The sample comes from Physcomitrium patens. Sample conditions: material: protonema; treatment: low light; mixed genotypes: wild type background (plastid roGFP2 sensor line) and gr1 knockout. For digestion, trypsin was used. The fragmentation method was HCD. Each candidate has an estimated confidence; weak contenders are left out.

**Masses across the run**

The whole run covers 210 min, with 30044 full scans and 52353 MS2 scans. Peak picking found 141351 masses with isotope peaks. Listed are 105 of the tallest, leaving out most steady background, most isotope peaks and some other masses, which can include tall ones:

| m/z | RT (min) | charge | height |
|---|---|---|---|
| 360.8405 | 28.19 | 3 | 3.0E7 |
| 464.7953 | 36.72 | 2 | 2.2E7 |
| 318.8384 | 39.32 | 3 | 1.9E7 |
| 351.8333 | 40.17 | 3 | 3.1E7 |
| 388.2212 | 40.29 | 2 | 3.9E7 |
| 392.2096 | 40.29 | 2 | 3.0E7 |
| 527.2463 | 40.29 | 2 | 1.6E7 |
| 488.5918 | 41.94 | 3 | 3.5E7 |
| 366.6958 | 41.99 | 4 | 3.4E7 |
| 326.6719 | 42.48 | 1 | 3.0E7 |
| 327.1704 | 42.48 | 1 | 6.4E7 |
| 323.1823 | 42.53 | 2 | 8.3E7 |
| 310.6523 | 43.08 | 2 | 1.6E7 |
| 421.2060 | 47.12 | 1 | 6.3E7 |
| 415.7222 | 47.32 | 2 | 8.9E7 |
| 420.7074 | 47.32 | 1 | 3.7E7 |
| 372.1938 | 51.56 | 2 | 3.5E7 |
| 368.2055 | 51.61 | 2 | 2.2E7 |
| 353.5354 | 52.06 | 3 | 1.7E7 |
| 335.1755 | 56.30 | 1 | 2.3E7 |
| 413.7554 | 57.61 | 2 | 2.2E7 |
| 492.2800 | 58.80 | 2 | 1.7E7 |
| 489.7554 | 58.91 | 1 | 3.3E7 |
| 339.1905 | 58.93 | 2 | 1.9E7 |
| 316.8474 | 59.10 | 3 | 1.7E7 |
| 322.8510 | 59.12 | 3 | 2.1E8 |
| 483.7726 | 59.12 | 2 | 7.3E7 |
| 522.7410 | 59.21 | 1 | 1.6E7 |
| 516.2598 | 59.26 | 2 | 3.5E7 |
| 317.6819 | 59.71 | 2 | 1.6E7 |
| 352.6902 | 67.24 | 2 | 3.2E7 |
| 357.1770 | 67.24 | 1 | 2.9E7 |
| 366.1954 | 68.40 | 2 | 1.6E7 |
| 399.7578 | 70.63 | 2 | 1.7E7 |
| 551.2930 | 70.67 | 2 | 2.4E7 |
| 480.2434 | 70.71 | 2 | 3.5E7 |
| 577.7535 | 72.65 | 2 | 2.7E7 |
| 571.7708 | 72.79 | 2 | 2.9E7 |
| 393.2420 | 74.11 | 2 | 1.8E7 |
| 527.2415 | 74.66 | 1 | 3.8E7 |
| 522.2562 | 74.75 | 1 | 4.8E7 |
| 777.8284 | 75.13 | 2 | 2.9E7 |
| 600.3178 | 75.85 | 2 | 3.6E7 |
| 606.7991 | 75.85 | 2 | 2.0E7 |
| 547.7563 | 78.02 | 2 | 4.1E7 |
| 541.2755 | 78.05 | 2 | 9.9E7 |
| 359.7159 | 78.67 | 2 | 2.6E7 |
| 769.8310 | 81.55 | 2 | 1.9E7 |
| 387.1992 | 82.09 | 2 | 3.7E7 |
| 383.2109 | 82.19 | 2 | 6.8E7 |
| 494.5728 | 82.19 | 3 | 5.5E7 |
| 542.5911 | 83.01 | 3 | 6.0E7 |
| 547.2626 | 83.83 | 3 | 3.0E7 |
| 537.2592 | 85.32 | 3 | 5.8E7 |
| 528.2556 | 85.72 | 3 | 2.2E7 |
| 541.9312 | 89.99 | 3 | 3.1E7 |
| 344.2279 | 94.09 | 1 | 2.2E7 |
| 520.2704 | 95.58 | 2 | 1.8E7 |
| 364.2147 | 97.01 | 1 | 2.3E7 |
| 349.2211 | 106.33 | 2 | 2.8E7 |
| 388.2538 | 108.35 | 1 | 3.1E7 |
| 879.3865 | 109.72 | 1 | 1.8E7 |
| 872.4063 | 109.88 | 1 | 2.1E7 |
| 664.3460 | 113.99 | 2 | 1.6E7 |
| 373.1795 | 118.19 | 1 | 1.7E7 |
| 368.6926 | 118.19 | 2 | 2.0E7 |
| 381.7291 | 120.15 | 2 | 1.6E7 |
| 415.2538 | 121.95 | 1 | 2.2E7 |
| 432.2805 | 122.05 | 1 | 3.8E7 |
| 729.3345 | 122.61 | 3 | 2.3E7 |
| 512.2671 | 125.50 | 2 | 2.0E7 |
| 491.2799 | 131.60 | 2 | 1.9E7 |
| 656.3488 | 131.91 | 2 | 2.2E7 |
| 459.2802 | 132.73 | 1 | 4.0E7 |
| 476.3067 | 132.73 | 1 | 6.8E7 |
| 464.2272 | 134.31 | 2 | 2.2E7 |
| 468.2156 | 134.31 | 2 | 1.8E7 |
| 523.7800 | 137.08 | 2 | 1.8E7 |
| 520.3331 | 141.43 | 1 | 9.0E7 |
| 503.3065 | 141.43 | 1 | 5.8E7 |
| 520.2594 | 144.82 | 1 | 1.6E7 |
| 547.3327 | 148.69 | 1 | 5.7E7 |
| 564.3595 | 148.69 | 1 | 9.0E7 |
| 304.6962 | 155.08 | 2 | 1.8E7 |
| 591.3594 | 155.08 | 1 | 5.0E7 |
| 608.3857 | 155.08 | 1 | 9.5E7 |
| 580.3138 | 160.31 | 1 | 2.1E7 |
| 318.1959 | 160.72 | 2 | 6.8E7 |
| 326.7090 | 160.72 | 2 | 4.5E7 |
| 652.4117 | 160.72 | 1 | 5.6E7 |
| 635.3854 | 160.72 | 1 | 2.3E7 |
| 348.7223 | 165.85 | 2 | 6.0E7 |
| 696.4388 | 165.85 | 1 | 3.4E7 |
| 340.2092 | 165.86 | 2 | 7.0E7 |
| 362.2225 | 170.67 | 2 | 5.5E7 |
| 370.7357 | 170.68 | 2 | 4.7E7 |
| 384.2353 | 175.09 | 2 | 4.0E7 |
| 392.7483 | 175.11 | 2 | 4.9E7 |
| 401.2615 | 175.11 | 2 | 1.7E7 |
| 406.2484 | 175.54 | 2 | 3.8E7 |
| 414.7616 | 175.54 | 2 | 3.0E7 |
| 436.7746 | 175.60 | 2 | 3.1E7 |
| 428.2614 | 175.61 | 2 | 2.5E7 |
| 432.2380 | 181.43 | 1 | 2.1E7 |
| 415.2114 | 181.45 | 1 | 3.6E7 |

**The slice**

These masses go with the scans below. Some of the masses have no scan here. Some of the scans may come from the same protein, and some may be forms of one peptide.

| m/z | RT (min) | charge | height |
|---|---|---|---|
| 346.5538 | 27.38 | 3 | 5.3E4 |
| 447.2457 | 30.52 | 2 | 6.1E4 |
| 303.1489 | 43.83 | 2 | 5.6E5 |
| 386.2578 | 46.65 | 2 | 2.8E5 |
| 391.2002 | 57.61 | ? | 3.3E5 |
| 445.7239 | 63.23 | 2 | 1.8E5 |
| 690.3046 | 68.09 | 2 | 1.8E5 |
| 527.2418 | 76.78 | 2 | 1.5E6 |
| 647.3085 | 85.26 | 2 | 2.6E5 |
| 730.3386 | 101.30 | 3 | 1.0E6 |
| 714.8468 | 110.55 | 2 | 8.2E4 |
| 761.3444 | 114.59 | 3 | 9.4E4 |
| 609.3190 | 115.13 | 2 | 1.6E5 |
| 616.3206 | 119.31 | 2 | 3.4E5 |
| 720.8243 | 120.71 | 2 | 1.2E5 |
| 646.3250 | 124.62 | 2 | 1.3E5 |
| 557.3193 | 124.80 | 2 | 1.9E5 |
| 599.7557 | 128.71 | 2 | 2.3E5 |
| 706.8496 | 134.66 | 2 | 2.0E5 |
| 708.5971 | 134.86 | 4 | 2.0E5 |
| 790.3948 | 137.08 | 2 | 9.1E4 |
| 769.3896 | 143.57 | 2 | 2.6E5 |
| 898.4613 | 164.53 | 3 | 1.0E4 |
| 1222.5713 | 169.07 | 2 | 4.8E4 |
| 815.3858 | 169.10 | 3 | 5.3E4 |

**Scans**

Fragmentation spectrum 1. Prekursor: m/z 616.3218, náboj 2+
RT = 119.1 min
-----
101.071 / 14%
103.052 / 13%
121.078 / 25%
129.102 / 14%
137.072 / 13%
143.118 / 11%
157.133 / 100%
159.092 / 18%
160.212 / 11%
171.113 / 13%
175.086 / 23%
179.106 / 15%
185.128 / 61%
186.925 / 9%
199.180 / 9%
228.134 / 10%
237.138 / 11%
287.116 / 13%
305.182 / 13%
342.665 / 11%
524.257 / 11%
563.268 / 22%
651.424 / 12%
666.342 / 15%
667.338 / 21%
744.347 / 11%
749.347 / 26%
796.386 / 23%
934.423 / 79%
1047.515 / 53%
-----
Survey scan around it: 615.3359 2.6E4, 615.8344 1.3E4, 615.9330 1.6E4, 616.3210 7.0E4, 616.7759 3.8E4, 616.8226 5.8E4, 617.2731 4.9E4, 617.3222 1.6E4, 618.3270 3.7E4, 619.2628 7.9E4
Shortlist:
  ALLGQWEESAK: near certain
Protein: STI1 domain-containing protein (LOC112272981, A0A2K1IUK1)
Assigned peaks:
101.071  imm(Q)
129.102  y1-H2O
143.118  int. LG-CO
157.133  a2
159.092  imm(W)
171.113  int. LG
185.128  b2
305.182  y3
524.257  y9(2+)
563.268  y5
749.347  y6
934.423  y8
1047.515  y9

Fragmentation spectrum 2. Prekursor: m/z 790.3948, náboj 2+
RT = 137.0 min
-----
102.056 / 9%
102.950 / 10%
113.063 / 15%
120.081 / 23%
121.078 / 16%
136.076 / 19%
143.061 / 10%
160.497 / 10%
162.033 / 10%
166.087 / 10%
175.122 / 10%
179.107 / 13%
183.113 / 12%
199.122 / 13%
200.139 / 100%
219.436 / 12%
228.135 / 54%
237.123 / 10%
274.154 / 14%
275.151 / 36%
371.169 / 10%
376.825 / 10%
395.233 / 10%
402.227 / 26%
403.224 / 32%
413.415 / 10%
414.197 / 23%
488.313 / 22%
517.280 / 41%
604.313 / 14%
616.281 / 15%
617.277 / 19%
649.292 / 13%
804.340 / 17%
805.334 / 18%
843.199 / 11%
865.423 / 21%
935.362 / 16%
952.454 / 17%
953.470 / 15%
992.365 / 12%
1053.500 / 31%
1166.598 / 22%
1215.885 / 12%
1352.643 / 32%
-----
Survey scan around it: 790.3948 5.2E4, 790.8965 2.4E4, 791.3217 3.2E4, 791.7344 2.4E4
Shortlist:
  NIGEITSGGFSPC[+57.0215]LK: near certain
Protein: Aminomethyltransferase (LOC112289169, A0A2K1JQF2)
Assigned peaks:
102.056  imm(E)
120.081  imm(F)
200.139  a2
228.135  b2
414.197  b4
517.280  y4
604.313  y5
865.423  y8
952.454  y9
1053.500  y10
1166.598  y11
1352.643  y13

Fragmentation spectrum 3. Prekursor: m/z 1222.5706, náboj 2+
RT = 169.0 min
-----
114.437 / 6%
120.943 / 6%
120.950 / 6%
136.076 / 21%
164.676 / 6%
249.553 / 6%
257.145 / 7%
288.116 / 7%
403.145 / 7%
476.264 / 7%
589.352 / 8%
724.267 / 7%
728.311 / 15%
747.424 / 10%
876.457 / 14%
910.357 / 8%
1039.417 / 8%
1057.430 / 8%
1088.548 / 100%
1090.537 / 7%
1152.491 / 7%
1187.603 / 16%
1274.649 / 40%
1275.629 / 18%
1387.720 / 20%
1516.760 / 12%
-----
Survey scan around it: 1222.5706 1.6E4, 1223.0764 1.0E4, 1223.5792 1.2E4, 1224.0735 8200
Shortlist:
  TGYTGEDGFEISVPDESALDLTK: very likely
Protein: Aminomethyltransferase (LOC112289169, A0A2K1JQF2)
Assigned peaks:
136.076  imm(Y)
288.116  int. TGE
403.145  int. TGED
476.264  y4
589.352  y5
724.267  b7
747.424  y7
876.457  y8
910.357  b9-H2O
1039.417  b10-H2O
1057.430  b10
1088.548  y10
1152.491  b11-H2O
1187.603  y11
1274.649  y12
1387.720  y13
1516.760  y14

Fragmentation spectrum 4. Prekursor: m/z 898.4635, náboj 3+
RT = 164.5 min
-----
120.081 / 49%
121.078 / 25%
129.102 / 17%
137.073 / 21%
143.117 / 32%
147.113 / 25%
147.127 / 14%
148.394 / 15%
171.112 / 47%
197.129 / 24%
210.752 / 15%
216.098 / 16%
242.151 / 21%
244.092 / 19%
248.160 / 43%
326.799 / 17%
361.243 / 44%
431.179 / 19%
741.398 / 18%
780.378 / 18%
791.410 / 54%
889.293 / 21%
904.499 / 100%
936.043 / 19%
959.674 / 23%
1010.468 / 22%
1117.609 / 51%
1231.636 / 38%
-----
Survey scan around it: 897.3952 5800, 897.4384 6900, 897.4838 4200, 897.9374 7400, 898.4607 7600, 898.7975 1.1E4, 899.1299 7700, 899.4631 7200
Shortlist:
  GLANGTGTLSVFTNENGGVIDDTVITK: very likely
Protein: Aminomethyltransferase (LOC112289169, A0A2K1JQF2)
Assigned peaks:
120.081  imm(F)
129.102  y1-H2O
143.117  a2
147.113  y1
171.112  b2
216.098  int. TN
242.151  b3
244.092  int. NE
248.160  y2
361.243  y3
431.179  int. DDTV
791.410  y7
904.499  y8
1117.609  y11
1231.636  y12

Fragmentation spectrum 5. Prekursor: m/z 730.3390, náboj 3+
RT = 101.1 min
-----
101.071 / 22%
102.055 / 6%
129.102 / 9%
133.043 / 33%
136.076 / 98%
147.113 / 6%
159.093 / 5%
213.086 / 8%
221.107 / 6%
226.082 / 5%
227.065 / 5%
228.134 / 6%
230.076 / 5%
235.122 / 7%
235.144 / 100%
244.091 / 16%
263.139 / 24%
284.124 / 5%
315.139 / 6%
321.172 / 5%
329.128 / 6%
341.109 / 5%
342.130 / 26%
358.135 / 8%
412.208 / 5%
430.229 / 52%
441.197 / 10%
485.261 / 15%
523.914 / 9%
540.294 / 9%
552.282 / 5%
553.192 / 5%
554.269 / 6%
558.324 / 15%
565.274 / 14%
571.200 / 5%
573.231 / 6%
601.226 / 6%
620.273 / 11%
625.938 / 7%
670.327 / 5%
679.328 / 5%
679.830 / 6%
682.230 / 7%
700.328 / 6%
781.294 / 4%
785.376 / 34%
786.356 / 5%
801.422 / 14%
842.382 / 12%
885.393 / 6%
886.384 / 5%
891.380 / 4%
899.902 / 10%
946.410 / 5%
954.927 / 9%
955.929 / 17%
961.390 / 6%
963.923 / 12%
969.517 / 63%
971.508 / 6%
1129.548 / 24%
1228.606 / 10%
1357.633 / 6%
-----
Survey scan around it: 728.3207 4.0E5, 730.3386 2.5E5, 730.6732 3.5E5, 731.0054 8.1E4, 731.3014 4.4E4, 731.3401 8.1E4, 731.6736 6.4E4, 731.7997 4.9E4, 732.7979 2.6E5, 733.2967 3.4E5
Shortlist:
  YVQDNPDEVC[+57.0215]PAGWKPGEK: near certain
Protein: thioredoxin-dependent peroxiredoxin (PHYPA_000930, A0A2K1L8Z5)
Assigned peaks:
101.071  imm(Q)
102.055  imm(E)
129.102  y1-H2O
133.043  imm(C(cam))
136.076  imm(Y)
147.113  y1
159.093  imm(W)
213.086  int. PD
228.134  int. VQ
230.076  int. DN
235.144  a2
244.091  int. QD
263.139  b2
284.124  int. PGE
329.128  int. C[+57.0215]PA
342.130  int. PDE
358.135  int. QDN
430.229  y4
441.197  int. PDEV
485.261  y9(2+)
540.294  int. PAGWK
558.324  y5
565.274  y10(2+)
601.226  int. PDEVC[+57.0215]
620.273  b5
670.327  y12-H2O(2+)
679.328  y12(2+)
679.830  y12(2+) iso1
785.376  y14(2+)
801.422  y7
842.382  y15(2+)
891.380  y16-NH3(2+)
899.902  y16(2+)
954.927  y17-H2O(2+)
961.390  b8
963.923  y17(2+)
969.517  y9
1129.548  y10
1228.606  y11
1357.633  y12

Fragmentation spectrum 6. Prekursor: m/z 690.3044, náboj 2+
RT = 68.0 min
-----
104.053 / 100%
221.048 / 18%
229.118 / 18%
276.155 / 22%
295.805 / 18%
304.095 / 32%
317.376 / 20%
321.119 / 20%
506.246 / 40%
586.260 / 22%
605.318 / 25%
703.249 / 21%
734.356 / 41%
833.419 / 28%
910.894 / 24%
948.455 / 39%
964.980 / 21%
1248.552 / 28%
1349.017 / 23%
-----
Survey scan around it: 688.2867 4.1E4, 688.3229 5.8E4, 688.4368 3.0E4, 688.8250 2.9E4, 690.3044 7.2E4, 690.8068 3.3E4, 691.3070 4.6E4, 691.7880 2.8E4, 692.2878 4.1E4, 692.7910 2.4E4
Shortlist:
  MGDQDVEVTEEK: near certain
Protein: STI1 domain-containing protein (LOC112272981, A0A2K1IUK1)
Assigned peaks:
104.053  imm(M)
229.118  int. VE
276.155  y2
304.095  b3
506.246  y4
605.318  y5
734.356  y6
833.419  y7
948.455  y8
1248.552  y11

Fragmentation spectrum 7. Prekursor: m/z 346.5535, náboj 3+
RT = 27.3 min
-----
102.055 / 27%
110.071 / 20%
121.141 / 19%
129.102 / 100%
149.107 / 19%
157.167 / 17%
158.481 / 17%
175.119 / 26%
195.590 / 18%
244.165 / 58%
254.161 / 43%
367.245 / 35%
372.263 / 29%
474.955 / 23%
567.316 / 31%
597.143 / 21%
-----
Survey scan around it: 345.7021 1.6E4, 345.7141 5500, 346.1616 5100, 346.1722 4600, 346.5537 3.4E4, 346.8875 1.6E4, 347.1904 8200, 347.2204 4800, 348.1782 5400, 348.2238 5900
Shortlist:
  RPLAEVKPK: near certain
Protein: Peptidase M50 domain-containing protein (LOC112276841, A0A2K1IGR6)
Assigned peaks:
102.055  imm(E)
129.102  y1-H2O
175.119  b3-H2O(2+)
244.165  y2
254.161  b2
367.245  b3
372.263  y3

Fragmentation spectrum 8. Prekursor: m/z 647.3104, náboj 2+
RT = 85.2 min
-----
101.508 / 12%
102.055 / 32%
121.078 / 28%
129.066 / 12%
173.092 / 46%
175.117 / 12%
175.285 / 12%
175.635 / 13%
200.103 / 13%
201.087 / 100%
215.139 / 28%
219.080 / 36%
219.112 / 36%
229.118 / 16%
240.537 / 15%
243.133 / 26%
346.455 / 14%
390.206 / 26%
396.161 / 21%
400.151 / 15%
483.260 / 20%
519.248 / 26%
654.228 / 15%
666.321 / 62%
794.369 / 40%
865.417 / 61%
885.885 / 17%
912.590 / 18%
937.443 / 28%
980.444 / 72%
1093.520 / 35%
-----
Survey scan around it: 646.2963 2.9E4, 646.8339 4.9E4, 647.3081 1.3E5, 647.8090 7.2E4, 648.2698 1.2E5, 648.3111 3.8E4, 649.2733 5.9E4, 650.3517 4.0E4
Shortlist:
  AEIDAQFESQR: near certain
Protein: Peptidase M50 domain-containing protein (LOC112276841, A0A2K1IGR6)
Assigned peaks:
102.055  imm(E)
173.092  a2
175.117  y1
200.103  int. AQ
201.087  b2
215.139  int. EI-CO
229.118  int. ID
243.133  int. EI
390.206  y3
519.248  y4
666.321  y5
794.369  y6
865.417  y7
980.444  y8
1093.520  y9

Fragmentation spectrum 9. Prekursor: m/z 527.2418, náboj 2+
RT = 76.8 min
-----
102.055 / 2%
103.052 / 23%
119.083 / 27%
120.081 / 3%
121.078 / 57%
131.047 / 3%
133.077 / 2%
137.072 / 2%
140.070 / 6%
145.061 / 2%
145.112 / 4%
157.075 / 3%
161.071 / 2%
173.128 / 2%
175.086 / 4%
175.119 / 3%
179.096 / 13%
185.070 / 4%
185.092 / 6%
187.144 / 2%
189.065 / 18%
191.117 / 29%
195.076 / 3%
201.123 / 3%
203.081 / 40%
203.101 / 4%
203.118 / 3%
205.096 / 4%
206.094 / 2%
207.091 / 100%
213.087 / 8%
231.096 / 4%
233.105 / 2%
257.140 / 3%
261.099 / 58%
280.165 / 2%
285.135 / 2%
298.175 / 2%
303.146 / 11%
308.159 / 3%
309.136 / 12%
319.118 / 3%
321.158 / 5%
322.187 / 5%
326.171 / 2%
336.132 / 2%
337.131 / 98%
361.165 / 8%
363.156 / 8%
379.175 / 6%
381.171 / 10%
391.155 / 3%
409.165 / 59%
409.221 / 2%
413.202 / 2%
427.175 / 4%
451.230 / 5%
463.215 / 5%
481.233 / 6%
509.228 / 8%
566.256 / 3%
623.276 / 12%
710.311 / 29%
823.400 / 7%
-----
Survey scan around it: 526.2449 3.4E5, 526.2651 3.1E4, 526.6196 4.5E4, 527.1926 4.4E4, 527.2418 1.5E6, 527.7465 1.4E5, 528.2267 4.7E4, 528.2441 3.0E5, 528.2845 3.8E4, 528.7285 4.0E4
Shortlist:
  ETISGDEFR: toss-up
  ETLSGDEFR: toss-up
These differ only by I and L, which have the same mass.
Protein: AAA+ ATPase domain-containing protein (LOC112275748, A0A2K1IJD0)
Assigned peaks for the leading candidate:
102.055  a1
120.081  imm(F)
175.119  y1
203.101  a2
213.087  b2-H2O
231.096  b2
322.187  y2
326.171  b3-H2O
413.202  b4-H2O
451.230  y3
566.256  y4
623.276  y5
710.311  y6
823.400  y7

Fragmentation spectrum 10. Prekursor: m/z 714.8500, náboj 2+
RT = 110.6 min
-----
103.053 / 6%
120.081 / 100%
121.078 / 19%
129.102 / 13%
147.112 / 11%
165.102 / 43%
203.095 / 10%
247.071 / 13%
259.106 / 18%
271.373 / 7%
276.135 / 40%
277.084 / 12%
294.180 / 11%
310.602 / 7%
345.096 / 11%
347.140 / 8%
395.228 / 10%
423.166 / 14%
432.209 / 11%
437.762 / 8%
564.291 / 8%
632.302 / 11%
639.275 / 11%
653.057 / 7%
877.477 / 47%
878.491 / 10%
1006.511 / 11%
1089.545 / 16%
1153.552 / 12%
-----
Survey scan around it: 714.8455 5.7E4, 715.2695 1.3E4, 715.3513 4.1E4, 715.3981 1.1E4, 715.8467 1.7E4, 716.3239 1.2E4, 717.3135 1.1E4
Shortlist:
  FQM[+15.9949]EPNTGITFK: very likely
Protein: AAA+ ATPase domain-containing protein (LOC112275748, A0A2K1IJD0)
Assigned peaks:
120.081  imm(F)
129.102  y1-H2O
147.112  y1
259.106  b2-NH3
276.135  b2
277.084  int. M[+15.9949]E
294.180  y2
395.228  y3
423.166  b3
632.302  y11-H2O(2+)
877.477  y8
1006.511  y9
1153.552  y10

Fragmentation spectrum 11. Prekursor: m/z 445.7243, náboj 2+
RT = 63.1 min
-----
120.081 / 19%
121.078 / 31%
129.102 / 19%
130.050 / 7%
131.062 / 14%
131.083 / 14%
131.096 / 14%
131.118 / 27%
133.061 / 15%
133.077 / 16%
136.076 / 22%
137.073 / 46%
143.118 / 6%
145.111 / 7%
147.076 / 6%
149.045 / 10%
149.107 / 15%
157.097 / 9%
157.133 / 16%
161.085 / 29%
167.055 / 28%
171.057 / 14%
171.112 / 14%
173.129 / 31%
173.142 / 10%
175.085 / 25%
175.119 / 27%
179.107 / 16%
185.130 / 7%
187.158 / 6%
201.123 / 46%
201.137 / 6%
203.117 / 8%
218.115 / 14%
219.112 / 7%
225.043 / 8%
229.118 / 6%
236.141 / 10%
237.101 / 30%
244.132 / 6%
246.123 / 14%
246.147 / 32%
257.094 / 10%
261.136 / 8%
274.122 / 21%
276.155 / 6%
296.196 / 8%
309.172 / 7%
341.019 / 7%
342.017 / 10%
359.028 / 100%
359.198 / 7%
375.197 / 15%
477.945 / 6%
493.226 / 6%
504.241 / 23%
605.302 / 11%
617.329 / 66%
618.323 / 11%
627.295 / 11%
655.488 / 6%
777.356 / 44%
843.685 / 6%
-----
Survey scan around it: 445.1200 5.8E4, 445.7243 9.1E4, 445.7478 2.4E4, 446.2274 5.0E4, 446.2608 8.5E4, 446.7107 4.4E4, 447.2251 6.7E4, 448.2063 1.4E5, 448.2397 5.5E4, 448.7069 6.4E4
Shortlist:
  IC[+57.0215]LEAER: near certain
Protein: UspA domain-containing protein (LOC112278649, A0A2K1L0G9)
Assigned peaks:
175.119  y1
274.122  b2
375.197  y3
504.241  y4
617.329  y5
777.356  y6

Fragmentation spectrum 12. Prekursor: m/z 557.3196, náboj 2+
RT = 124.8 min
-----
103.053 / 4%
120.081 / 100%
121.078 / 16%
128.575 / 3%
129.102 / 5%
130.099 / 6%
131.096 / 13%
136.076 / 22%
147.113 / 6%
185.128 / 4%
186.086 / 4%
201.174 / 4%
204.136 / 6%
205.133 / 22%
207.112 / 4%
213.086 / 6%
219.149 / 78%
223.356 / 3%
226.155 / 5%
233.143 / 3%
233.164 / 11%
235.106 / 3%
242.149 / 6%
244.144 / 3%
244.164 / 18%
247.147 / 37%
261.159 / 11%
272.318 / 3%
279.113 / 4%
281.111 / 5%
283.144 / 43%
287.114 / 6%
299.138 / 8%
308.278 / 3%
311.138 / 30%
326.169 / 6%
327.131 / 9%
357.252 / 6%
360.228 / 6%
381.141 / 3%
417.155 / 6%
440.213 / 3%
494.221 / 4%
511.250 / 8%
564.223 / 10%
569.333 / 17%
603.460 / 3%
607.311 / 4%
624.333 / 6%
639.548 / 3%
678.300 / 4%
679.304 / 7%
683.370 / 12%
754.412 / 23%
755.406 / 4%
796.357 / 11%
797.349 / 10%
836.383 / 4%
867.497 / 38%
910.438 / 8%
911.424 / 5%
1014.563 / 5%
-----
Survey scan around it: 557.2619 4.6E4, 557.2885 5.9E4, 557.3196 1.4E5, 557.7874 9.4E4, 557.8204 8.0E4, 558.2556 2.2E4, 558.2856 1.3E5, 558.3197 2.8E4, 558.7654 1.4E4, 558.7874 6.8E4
Shortlist:
  VFLANPDLPK: near certain
Protein: NADH:flavin oxidoreductase/NADH oxidase N-terminal domain-containing protein (LOC112273530, A0A2K1IU59)
Assigned peaks:
120.081  imm(F)
129.102  y1-H2O
147.113  y1
185.128  int. LA
186.086  int. AN
213.086  int. PD
219.149  a2
226.155  y2-H2O
233.164  int. FL-CO
244.164  y2
247.147  b2
261.159  int. FL
326.169  int. PDL
327.131  int. NPD
357.252  y3
360.228  b3
440.213  int. NPDL
569.333  y5
683.370  y6
754.412  y7
867.497  y8
1014.563  y9

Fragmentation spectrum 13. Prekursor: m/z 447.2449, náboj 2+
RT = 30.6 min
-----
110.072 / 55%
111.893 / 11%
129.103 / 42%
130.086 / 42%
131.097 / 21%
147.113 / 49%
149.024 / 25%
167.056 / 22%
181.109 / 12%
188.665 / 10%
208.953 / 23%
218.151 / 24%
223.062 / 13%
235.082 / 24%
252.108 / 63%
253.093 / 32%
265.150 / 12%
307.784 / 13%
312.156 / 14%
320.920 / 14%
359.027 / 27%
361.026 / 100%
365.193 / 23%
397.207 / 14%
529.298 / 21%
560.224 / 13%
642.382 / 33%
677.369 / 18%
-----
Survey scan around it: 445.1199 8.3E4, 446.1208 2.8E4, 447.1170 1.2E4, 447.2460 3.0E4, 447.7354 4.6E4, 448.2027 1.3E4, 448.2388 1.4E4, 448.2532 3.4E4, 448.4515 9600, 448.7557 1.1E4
Shortlist:
  NHIPVDAK: very likely
Protein: Gfo/Idh/MocA-like oxidoreductase N-terminal domain-containing protein (LOC112284113, A9TAR5)
Assigned peaks:
110.072  imm(H)
129.103  y1-H2O
130.086  y1-NH3
147.113  y1
218.151  y2
235.082  b2-NH3
252.108  b2
265.150  y5(2+)
312.156  int. PVD
365.193  b3
529.298  y5
642.382  y6

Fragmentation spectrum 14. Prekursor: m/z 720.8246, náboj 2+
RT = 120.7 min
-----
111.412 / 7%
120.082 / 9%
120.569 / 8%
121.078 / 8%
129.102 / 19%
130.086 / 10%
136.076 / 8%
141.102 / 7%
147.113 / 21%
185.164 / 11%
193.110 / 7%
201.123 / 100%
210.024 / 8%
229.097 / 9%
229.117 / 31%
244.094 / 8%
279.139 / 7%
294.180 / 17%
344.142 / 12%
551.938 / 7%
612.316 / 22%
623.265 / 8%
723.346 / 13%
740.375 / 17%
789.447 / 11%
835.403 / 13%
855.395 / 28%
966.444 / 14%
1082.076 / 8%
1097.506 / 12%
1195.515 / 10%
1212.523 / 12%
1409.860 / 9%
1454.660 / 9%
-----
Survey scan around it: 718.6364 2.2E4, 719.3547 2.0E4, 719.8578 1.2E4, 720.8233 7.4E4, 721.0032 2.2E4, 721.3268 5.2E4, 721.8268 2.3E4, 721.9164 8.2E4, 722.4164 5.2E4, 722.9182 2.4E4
Shortlist:
  DLDNQDQGNFFK: near certain
Protein: Peptidase M50 domain-containing protein (LOC112276841, A0A2K1IGR6)
Assigned peaks:
120.082  imm(F)
129.102  y1-H2O
130.086  y1-NH3
147.113  y1
201.123  a2
229.117  b2
244.094  int. QD
294.180  y2
344.142  b3
612.316  y5
723.346  y6-NH3
740.375  y6
855.395  y7
966.444  y8-NH3
1097.506  y9
1195.515  y10-NH3
1212.523  y10

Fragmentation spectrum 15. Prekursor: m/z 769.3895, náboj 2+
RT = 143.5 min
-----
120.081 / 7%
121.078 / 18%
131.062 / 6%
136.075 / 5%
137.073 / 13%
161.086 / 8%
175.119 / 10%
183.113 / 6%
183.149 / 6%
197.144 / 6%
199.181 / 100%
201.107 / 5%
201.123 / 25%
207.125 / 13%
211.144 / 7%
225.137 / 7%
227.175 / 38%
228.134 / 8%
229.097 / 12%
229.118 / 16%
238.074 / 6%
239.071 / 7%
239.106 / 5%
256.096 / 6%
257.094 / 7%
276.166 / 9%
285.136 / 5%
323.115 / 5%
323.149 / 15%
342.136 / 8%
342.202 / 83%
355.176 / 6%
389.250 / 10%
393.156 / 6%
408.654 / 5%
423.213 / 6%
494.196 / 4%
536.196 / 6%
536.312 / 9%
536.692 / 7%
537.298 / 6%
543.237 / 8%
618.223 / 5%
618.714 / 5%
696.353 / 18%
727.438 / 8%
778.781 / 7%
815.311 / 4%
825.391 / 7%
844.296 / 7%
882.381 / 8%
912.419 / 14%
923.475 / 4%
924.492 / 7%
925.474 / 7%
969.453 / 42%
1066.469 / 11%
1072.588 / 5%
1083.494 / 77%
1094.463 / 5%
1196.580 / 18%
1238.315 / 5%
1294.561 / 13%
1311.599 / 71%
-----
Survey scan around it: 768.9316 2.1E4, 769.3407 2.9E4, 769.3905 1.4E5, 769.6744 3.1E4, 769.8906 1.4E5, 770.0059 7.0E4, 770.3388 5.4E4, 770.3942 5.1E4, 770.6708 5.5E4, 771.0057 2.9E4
Shortlist:
  IIDINGSEC[+57.0215]FLTR: near certain
Protein: Aminomethyltransferase (LOC112289169, A0A2K1JQF2)
Assigned peaks:
120.081  imm(F)
175.119  y1
199.181  a2
201.123  int. ID-CO
227.175  b2
228.134  int. IN
229.118  int. ID
276.166  y2
342.202  b3
389.250  y3
536.312  y4
696.353  y5
825.391  y6
912.419  y7
969.453  y8
1066.469  y9-NH3
1083.494  y9
1196.580  y10
1294.561  y11-NH3
1311.599  y11

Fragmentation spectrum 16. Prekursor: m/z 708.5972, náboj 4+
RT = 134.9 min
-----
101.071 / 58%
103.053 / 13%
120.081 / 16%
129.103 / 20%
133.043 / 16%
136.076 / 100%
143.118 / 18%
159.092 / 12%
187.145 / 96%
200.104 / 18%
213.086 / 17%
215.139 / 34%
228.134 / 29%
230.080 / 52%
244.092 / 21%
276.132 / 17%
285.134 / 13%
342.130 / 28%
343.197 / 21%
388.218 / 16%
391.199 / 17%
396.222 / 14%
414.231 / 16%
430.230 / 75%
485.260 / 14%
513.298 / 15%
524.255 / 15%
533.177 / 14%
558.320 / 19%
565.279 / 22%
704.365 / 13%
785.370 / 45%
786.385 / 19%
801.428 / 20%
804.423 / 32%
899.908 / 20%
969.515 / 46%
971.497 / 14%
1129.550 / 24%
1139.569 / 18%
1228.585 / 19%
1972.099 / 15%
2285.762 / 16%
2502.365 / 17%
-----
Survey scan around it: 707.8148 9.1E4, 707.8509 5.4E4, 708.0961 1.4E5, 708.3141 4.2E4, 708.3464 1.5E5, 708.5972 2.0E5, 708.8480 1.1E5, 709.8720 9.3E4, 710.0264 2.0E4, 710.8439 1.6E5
Shortlist:
  TLQAVQYVQDNPDEVC[+57.0215]PAGWKPGEK isolated at M+2: near certain
Protein: thioredoxin-dependent peroxiredoxin (PHYPA_000930, A0A2K1L8Z5)
Assigned peaks:
101.071  imm(Q)
129.103  y1-H2O
133.043  imm(C(cam))
136.076  imm(Y)
159.092  imm(W)
187.145  a2
200.104  int. QA
213.086  int. PD
215.139  b2
228.134  int. VQ
244.092  int. QD
342.130  int. PDE
343.197  b3
391.199  int. VQY
396.222  b4-H2O
414.231  b4
430.230  y4
485.260  y9(2+)
513.298  b5
558.320  y5
565.279  y10(2+)
785.370  y14(2+)
801.428  y7
804.423  b7
899.908  y16(2+)
969.515  y9
1129.550  y10

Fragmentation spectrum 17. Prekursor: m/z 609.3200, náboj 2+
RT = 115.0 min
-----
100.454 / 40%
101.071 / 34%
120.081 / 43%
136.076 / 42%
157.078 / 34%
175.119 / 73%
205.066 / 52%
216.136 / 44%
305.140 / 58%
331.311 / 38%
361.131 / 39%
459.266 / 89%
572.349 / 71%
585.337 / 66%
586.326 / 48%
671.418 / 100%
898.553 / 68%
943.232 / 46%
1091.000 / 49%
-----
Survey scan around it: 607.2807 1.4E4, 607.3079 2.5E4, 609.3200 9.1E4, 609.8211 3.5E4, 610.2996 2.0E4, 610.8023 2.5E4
Shortlist:
  M[+15.9949]GDGGIVIGNLR: near certain
Protein: Peptidase M50 domain-containing protein (LOC112276841, A0A2K1IGR6)
Assigned peaks:
175.119  y1
205.066  b2
459.266  y4
572.349  y5
671.418  y6
898.553  y9

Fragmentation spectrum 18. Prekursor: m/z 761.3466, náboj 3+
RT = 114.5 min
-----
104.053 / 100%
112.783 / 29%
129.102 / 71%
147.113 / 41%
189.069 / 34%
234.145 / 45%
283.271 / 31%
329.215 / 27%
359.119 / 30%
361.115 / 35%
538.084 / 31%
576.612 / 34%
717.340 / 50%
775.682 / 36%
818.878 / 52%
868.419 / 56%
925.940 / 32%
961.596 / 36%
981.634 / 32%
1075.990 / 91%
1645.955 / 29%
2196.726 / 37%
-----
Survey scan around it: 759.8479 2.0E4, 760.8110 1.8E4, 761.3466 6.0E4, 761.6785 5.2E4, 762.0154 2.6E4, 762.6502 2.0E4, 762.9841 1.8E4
Shortlist:
  MGDQDVEVTEEKMDEAQLSK: very likely
Protein: STI1 domain-containing protein (LOC112272981, A0A2K1IUK1)
Assigned peaks:
104.053  imm(M)
129.102  y1-H2O
147.113  y1
189.069  b2
234.145  y2
329.215  y3-H2O
359.119  int. DQD
868.419  y15(2+)
925.940  y16(2+)
1075.990  y19(2+)

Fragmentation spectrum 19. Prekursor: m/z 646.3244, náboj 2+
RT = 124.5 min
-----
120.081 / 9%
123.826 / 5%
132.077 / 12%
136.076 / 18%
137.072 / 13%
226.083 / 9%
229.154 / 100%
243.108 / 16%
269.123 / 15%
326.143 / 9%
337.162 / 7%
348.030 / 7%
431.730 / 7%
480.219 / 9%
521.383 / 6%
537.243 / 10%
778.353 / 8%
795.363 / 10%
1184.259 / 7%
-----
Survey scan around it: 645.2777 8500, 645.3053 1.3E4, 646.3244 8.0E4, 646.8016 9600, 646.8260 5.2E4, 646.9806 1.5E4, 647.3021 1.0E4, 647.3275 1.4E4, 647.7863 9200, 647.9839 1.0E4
Shortlist:
  NQGGLGGPGGPGNPL: toss-up
Protein: AAA+ ATPase domain-containing protein (LOC112275748, A0A2K1IJD0), if the peptide is right
Assigned peaks:
226.083  b2-NH3
229.154  y2
243.108  b2
269.123  int. PGN
326.143  int. GPGN
480.219  int. PGGPGN
778.353  b10-NH3
795.363  b10

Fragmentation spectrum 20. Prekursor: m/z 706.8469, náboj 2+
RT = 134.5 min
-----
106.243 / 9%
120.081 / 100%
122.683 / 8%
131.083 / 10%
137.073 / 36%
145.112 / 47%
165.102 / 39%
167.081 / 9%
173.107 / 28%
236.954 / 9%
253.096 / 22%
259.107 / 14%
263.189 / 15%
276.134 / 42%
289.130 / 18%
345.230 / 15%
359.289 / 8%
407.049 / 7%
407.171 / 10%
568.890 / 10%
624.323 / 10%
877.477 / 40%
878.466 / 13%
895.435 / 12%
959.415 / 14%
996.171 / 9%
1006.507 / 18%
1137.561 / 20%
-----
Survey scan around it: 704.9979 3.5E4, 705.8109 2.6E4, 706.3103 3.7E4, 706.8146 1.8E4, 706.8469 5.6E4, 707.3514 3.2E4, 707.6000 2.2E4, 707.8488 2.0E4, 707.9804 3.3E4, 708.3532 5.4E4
Against scan 10, the neutral mass is about 16.01 Da lighter. The peaks in common include that scan's b2 and y8. Shifted by that mass: that scan's y10 to 1137.561.
Shortlist:
  FQMEPNTGITFK: very likely
Protein: AAA+ ATPase domain-containing protein (LOC112275748, A0A2K1IJD0)
Assigned peaks:
120.081  imm(F)
259.107  b2-NH3
276.134  b2
407.171  b3
877.477  y8
1137.561  y10

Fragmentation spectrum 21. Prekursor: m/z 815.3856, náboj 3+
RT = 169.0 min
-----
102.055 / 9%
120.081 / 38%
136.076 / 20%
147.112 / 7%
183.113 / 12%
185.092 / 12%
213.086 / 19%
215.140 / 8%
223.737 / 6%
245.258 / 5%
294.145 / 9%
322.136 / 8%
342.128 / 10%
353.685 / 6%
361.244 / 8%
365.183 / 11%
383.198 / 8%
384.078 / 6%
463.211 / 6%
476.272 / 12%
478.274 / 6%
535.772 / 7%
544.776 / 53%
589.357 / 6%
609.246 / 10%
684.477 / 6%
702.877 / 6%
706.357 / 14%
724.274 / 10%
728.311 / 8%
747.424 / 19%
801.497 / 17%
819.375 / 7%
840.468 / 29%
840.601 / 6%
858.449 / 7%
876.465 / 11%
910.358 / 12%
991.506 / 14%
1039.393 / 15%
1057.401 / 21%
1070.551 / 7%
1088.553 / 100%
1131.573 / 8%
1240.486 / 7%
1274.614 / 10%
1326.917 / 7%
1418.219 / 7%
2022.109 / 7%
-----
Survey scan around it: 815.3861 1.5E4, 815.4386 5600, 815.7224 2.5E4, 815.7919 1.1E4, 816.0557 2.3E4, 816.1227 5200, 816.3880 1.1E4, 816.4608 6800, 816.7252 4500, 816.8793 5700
The same neutral mass as scan 3, in a different charge state and at about the same time. The peaks in common include scan 3's b7, y4, y5, y7, y8 and y10.
Shortlist:
  TGYTGEDGFEISVPDESALDLTK: near certain
Protein: Aminomethyltransferase (LOC112289169, A0A2K1JQF2)
Assigned peaks:
102.055  imm(E)
120.081  imm(F)
136.076  imm(Y)
147.112  y1
185.092  int. PD-CO
213.086  int. PD
215.140  int. LT
294.145  a3
322.136  b3
342.128  int. PDE
361.244  y3
476.272  y4
535.772  y10-H2O(2+)
544.776  y10(2+)
589.357  y5
609.246  b6
724.274  b7
747.424  y7
858.449  y8-H2O
876.465  y8
910.358  b9-H2O
991.506  y9
1039.393  b10-H2O
1057.401  b10
1070.551  y10-H2O
1088.553  y10

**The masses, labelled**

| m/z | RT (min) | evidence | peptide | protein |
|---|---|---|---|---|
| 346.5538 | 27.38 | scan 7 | RPLAEVKPK | Peptidase M50 domain-containing protein (A0A2K1IGR6) |
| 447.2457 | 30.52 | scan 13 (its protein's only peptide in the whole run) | NHIPVDAK | Gfo/Idh/MocA-like oxidoreductase N-terminal domain-containing protein (A9TAR5) (rests on one peptide) |
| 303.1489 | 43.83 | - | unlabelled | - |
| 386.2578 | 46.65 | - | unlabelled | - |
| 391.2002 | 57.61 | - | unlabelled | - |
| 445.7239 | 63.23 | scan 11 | IC[+57.0215]LEAER | UspA domain-containing protein (A0A2K1L0G9) |
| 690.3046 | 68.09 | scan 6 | MGDQDVEVTEEK | STI1 domain-containing protein (A0A2K1IUK1) |
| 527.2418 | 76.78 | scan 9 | ETISGDEFR (I or L uncertain) | AAA+ ATPase domain-containing protein (A0A2K1IJD0) |
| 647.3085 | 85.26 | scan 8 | AEIDAQFESQR | Peptidase M50 domain-containing protein (A0A2K1IGR6) |
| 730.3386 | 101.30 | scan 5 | YVQDNPDEVC[+57.0215]PAGWKPGEK | thioredoxin-dependent peroxiredoxin (A0A2K1L8Z5) |
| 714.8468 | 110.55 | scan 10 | FQM[+15.9949]EPNTGITFK | AAA+ ATPase domain-containing protein (A0A2K1IJD0) |
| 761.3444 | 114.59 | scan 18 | MGDQDVEVTEEKMDEAQLSK | STI1 domain-containing protein (A0A2K1IUK1) |
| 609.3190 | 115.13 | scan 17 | M[+15.9949]GDGGIVIGNLR | Peptidase M50 domain-containing protein (A0A2K1IGR6) |
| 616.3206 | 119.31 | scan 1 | ALLGQWEESAK | STI1 domain-containing protein (A0A2K1IUK1) |
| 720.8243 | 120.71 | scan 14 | DLDNQDQGNFFK | Peptidase M50 domain-containing protein (A0A2K1IGR6) |
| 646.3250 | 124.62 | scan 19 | NQGGLGGPGGPGNPL (uncertain) | AAA+ ATPase domain-containing protein (A0A2K1IJD0), if the peptide is right |
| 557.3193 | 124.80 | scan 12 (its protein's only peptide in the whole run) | VFLANPDLPK | NADH:flavin oxidoreductase/NADH oxidase N-terminal domain-containing protein (A0A2K1IU59) (rests on one peptide) |
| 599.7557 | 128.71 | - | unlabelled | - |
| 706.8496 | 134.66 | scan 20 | FQMEPNTGITFK | AAA+ ATPase domain-containing protein (A0A2K1IJD0) |
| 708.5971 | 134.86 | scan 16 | TLQAVQYVQDNPDEVC[+57.0215]PAGWKPGEK isolated at M+2 | thioredoxin-dependent peroxiredoxin (A0A2K1L8Z5) |
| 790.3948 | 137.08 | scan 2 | NIGEITSGGFSPC[+57.0215]LK | Aminomethyltransferase (A0A2K1JQF2) |
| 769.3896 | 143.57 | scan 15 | IIDINGSEC[+57.0215]FLTR | Aminomethyltransferase (A0A2K1JQF2) |
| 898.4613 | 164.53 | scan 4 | GLANGTGTLSVFTNENGGVIDDTVITK | Aminomethyltransferase (A0A2K1JQF2) |
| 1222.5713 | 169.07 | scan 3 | TGYTGEDGFEISVPDESALDLTK | Aminomethyltransferase (A0A2K1JQF2) |
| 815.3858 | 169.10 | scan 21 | TGYTGEDGFEISVPDESALDLTK | Aminomethyltransferase (A0A2K1JQF2) |

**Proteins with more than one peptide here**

- Scans 1, 6 and 18: 3 peptides of STI1 domain-containing protein (LOC112272981, A0A2K1IUK1). These scans cover residues 122-141 and 216-226 of its 433 residues.
- Scans 2, 3, 4, 15 and 21: 4 peptides of Aminomethyltransferase (LOC112289169, A0A2K1JQF2). These scans cover residues 115-141, 217-252 and 352-366 of its 413 residues.
- Scans 5 and 16: 2 peptides of thioredoxin-dependent peroxiredoxin (PHYPA_000930, A0A2K1L8Z5). These scans cover residues 242-266 of its 282 residues.
- Scans 7, 8, 14 and 17: 4 peptides of Peptidase M50 domain-containing protein (LOC112276841, A0A2K1IGR6). These scans cover residues 138-149, 199-219 and 255-265 of its 572 residues.
- Scans 9, 10 and 20: 2 peptides of AAA+ ATPase domain-containing protein (LOC112275748, A0A2K1IJD0). These scans cover residues 223-234 and 663-671 of its 696 residues. Scan 19 may belong here too.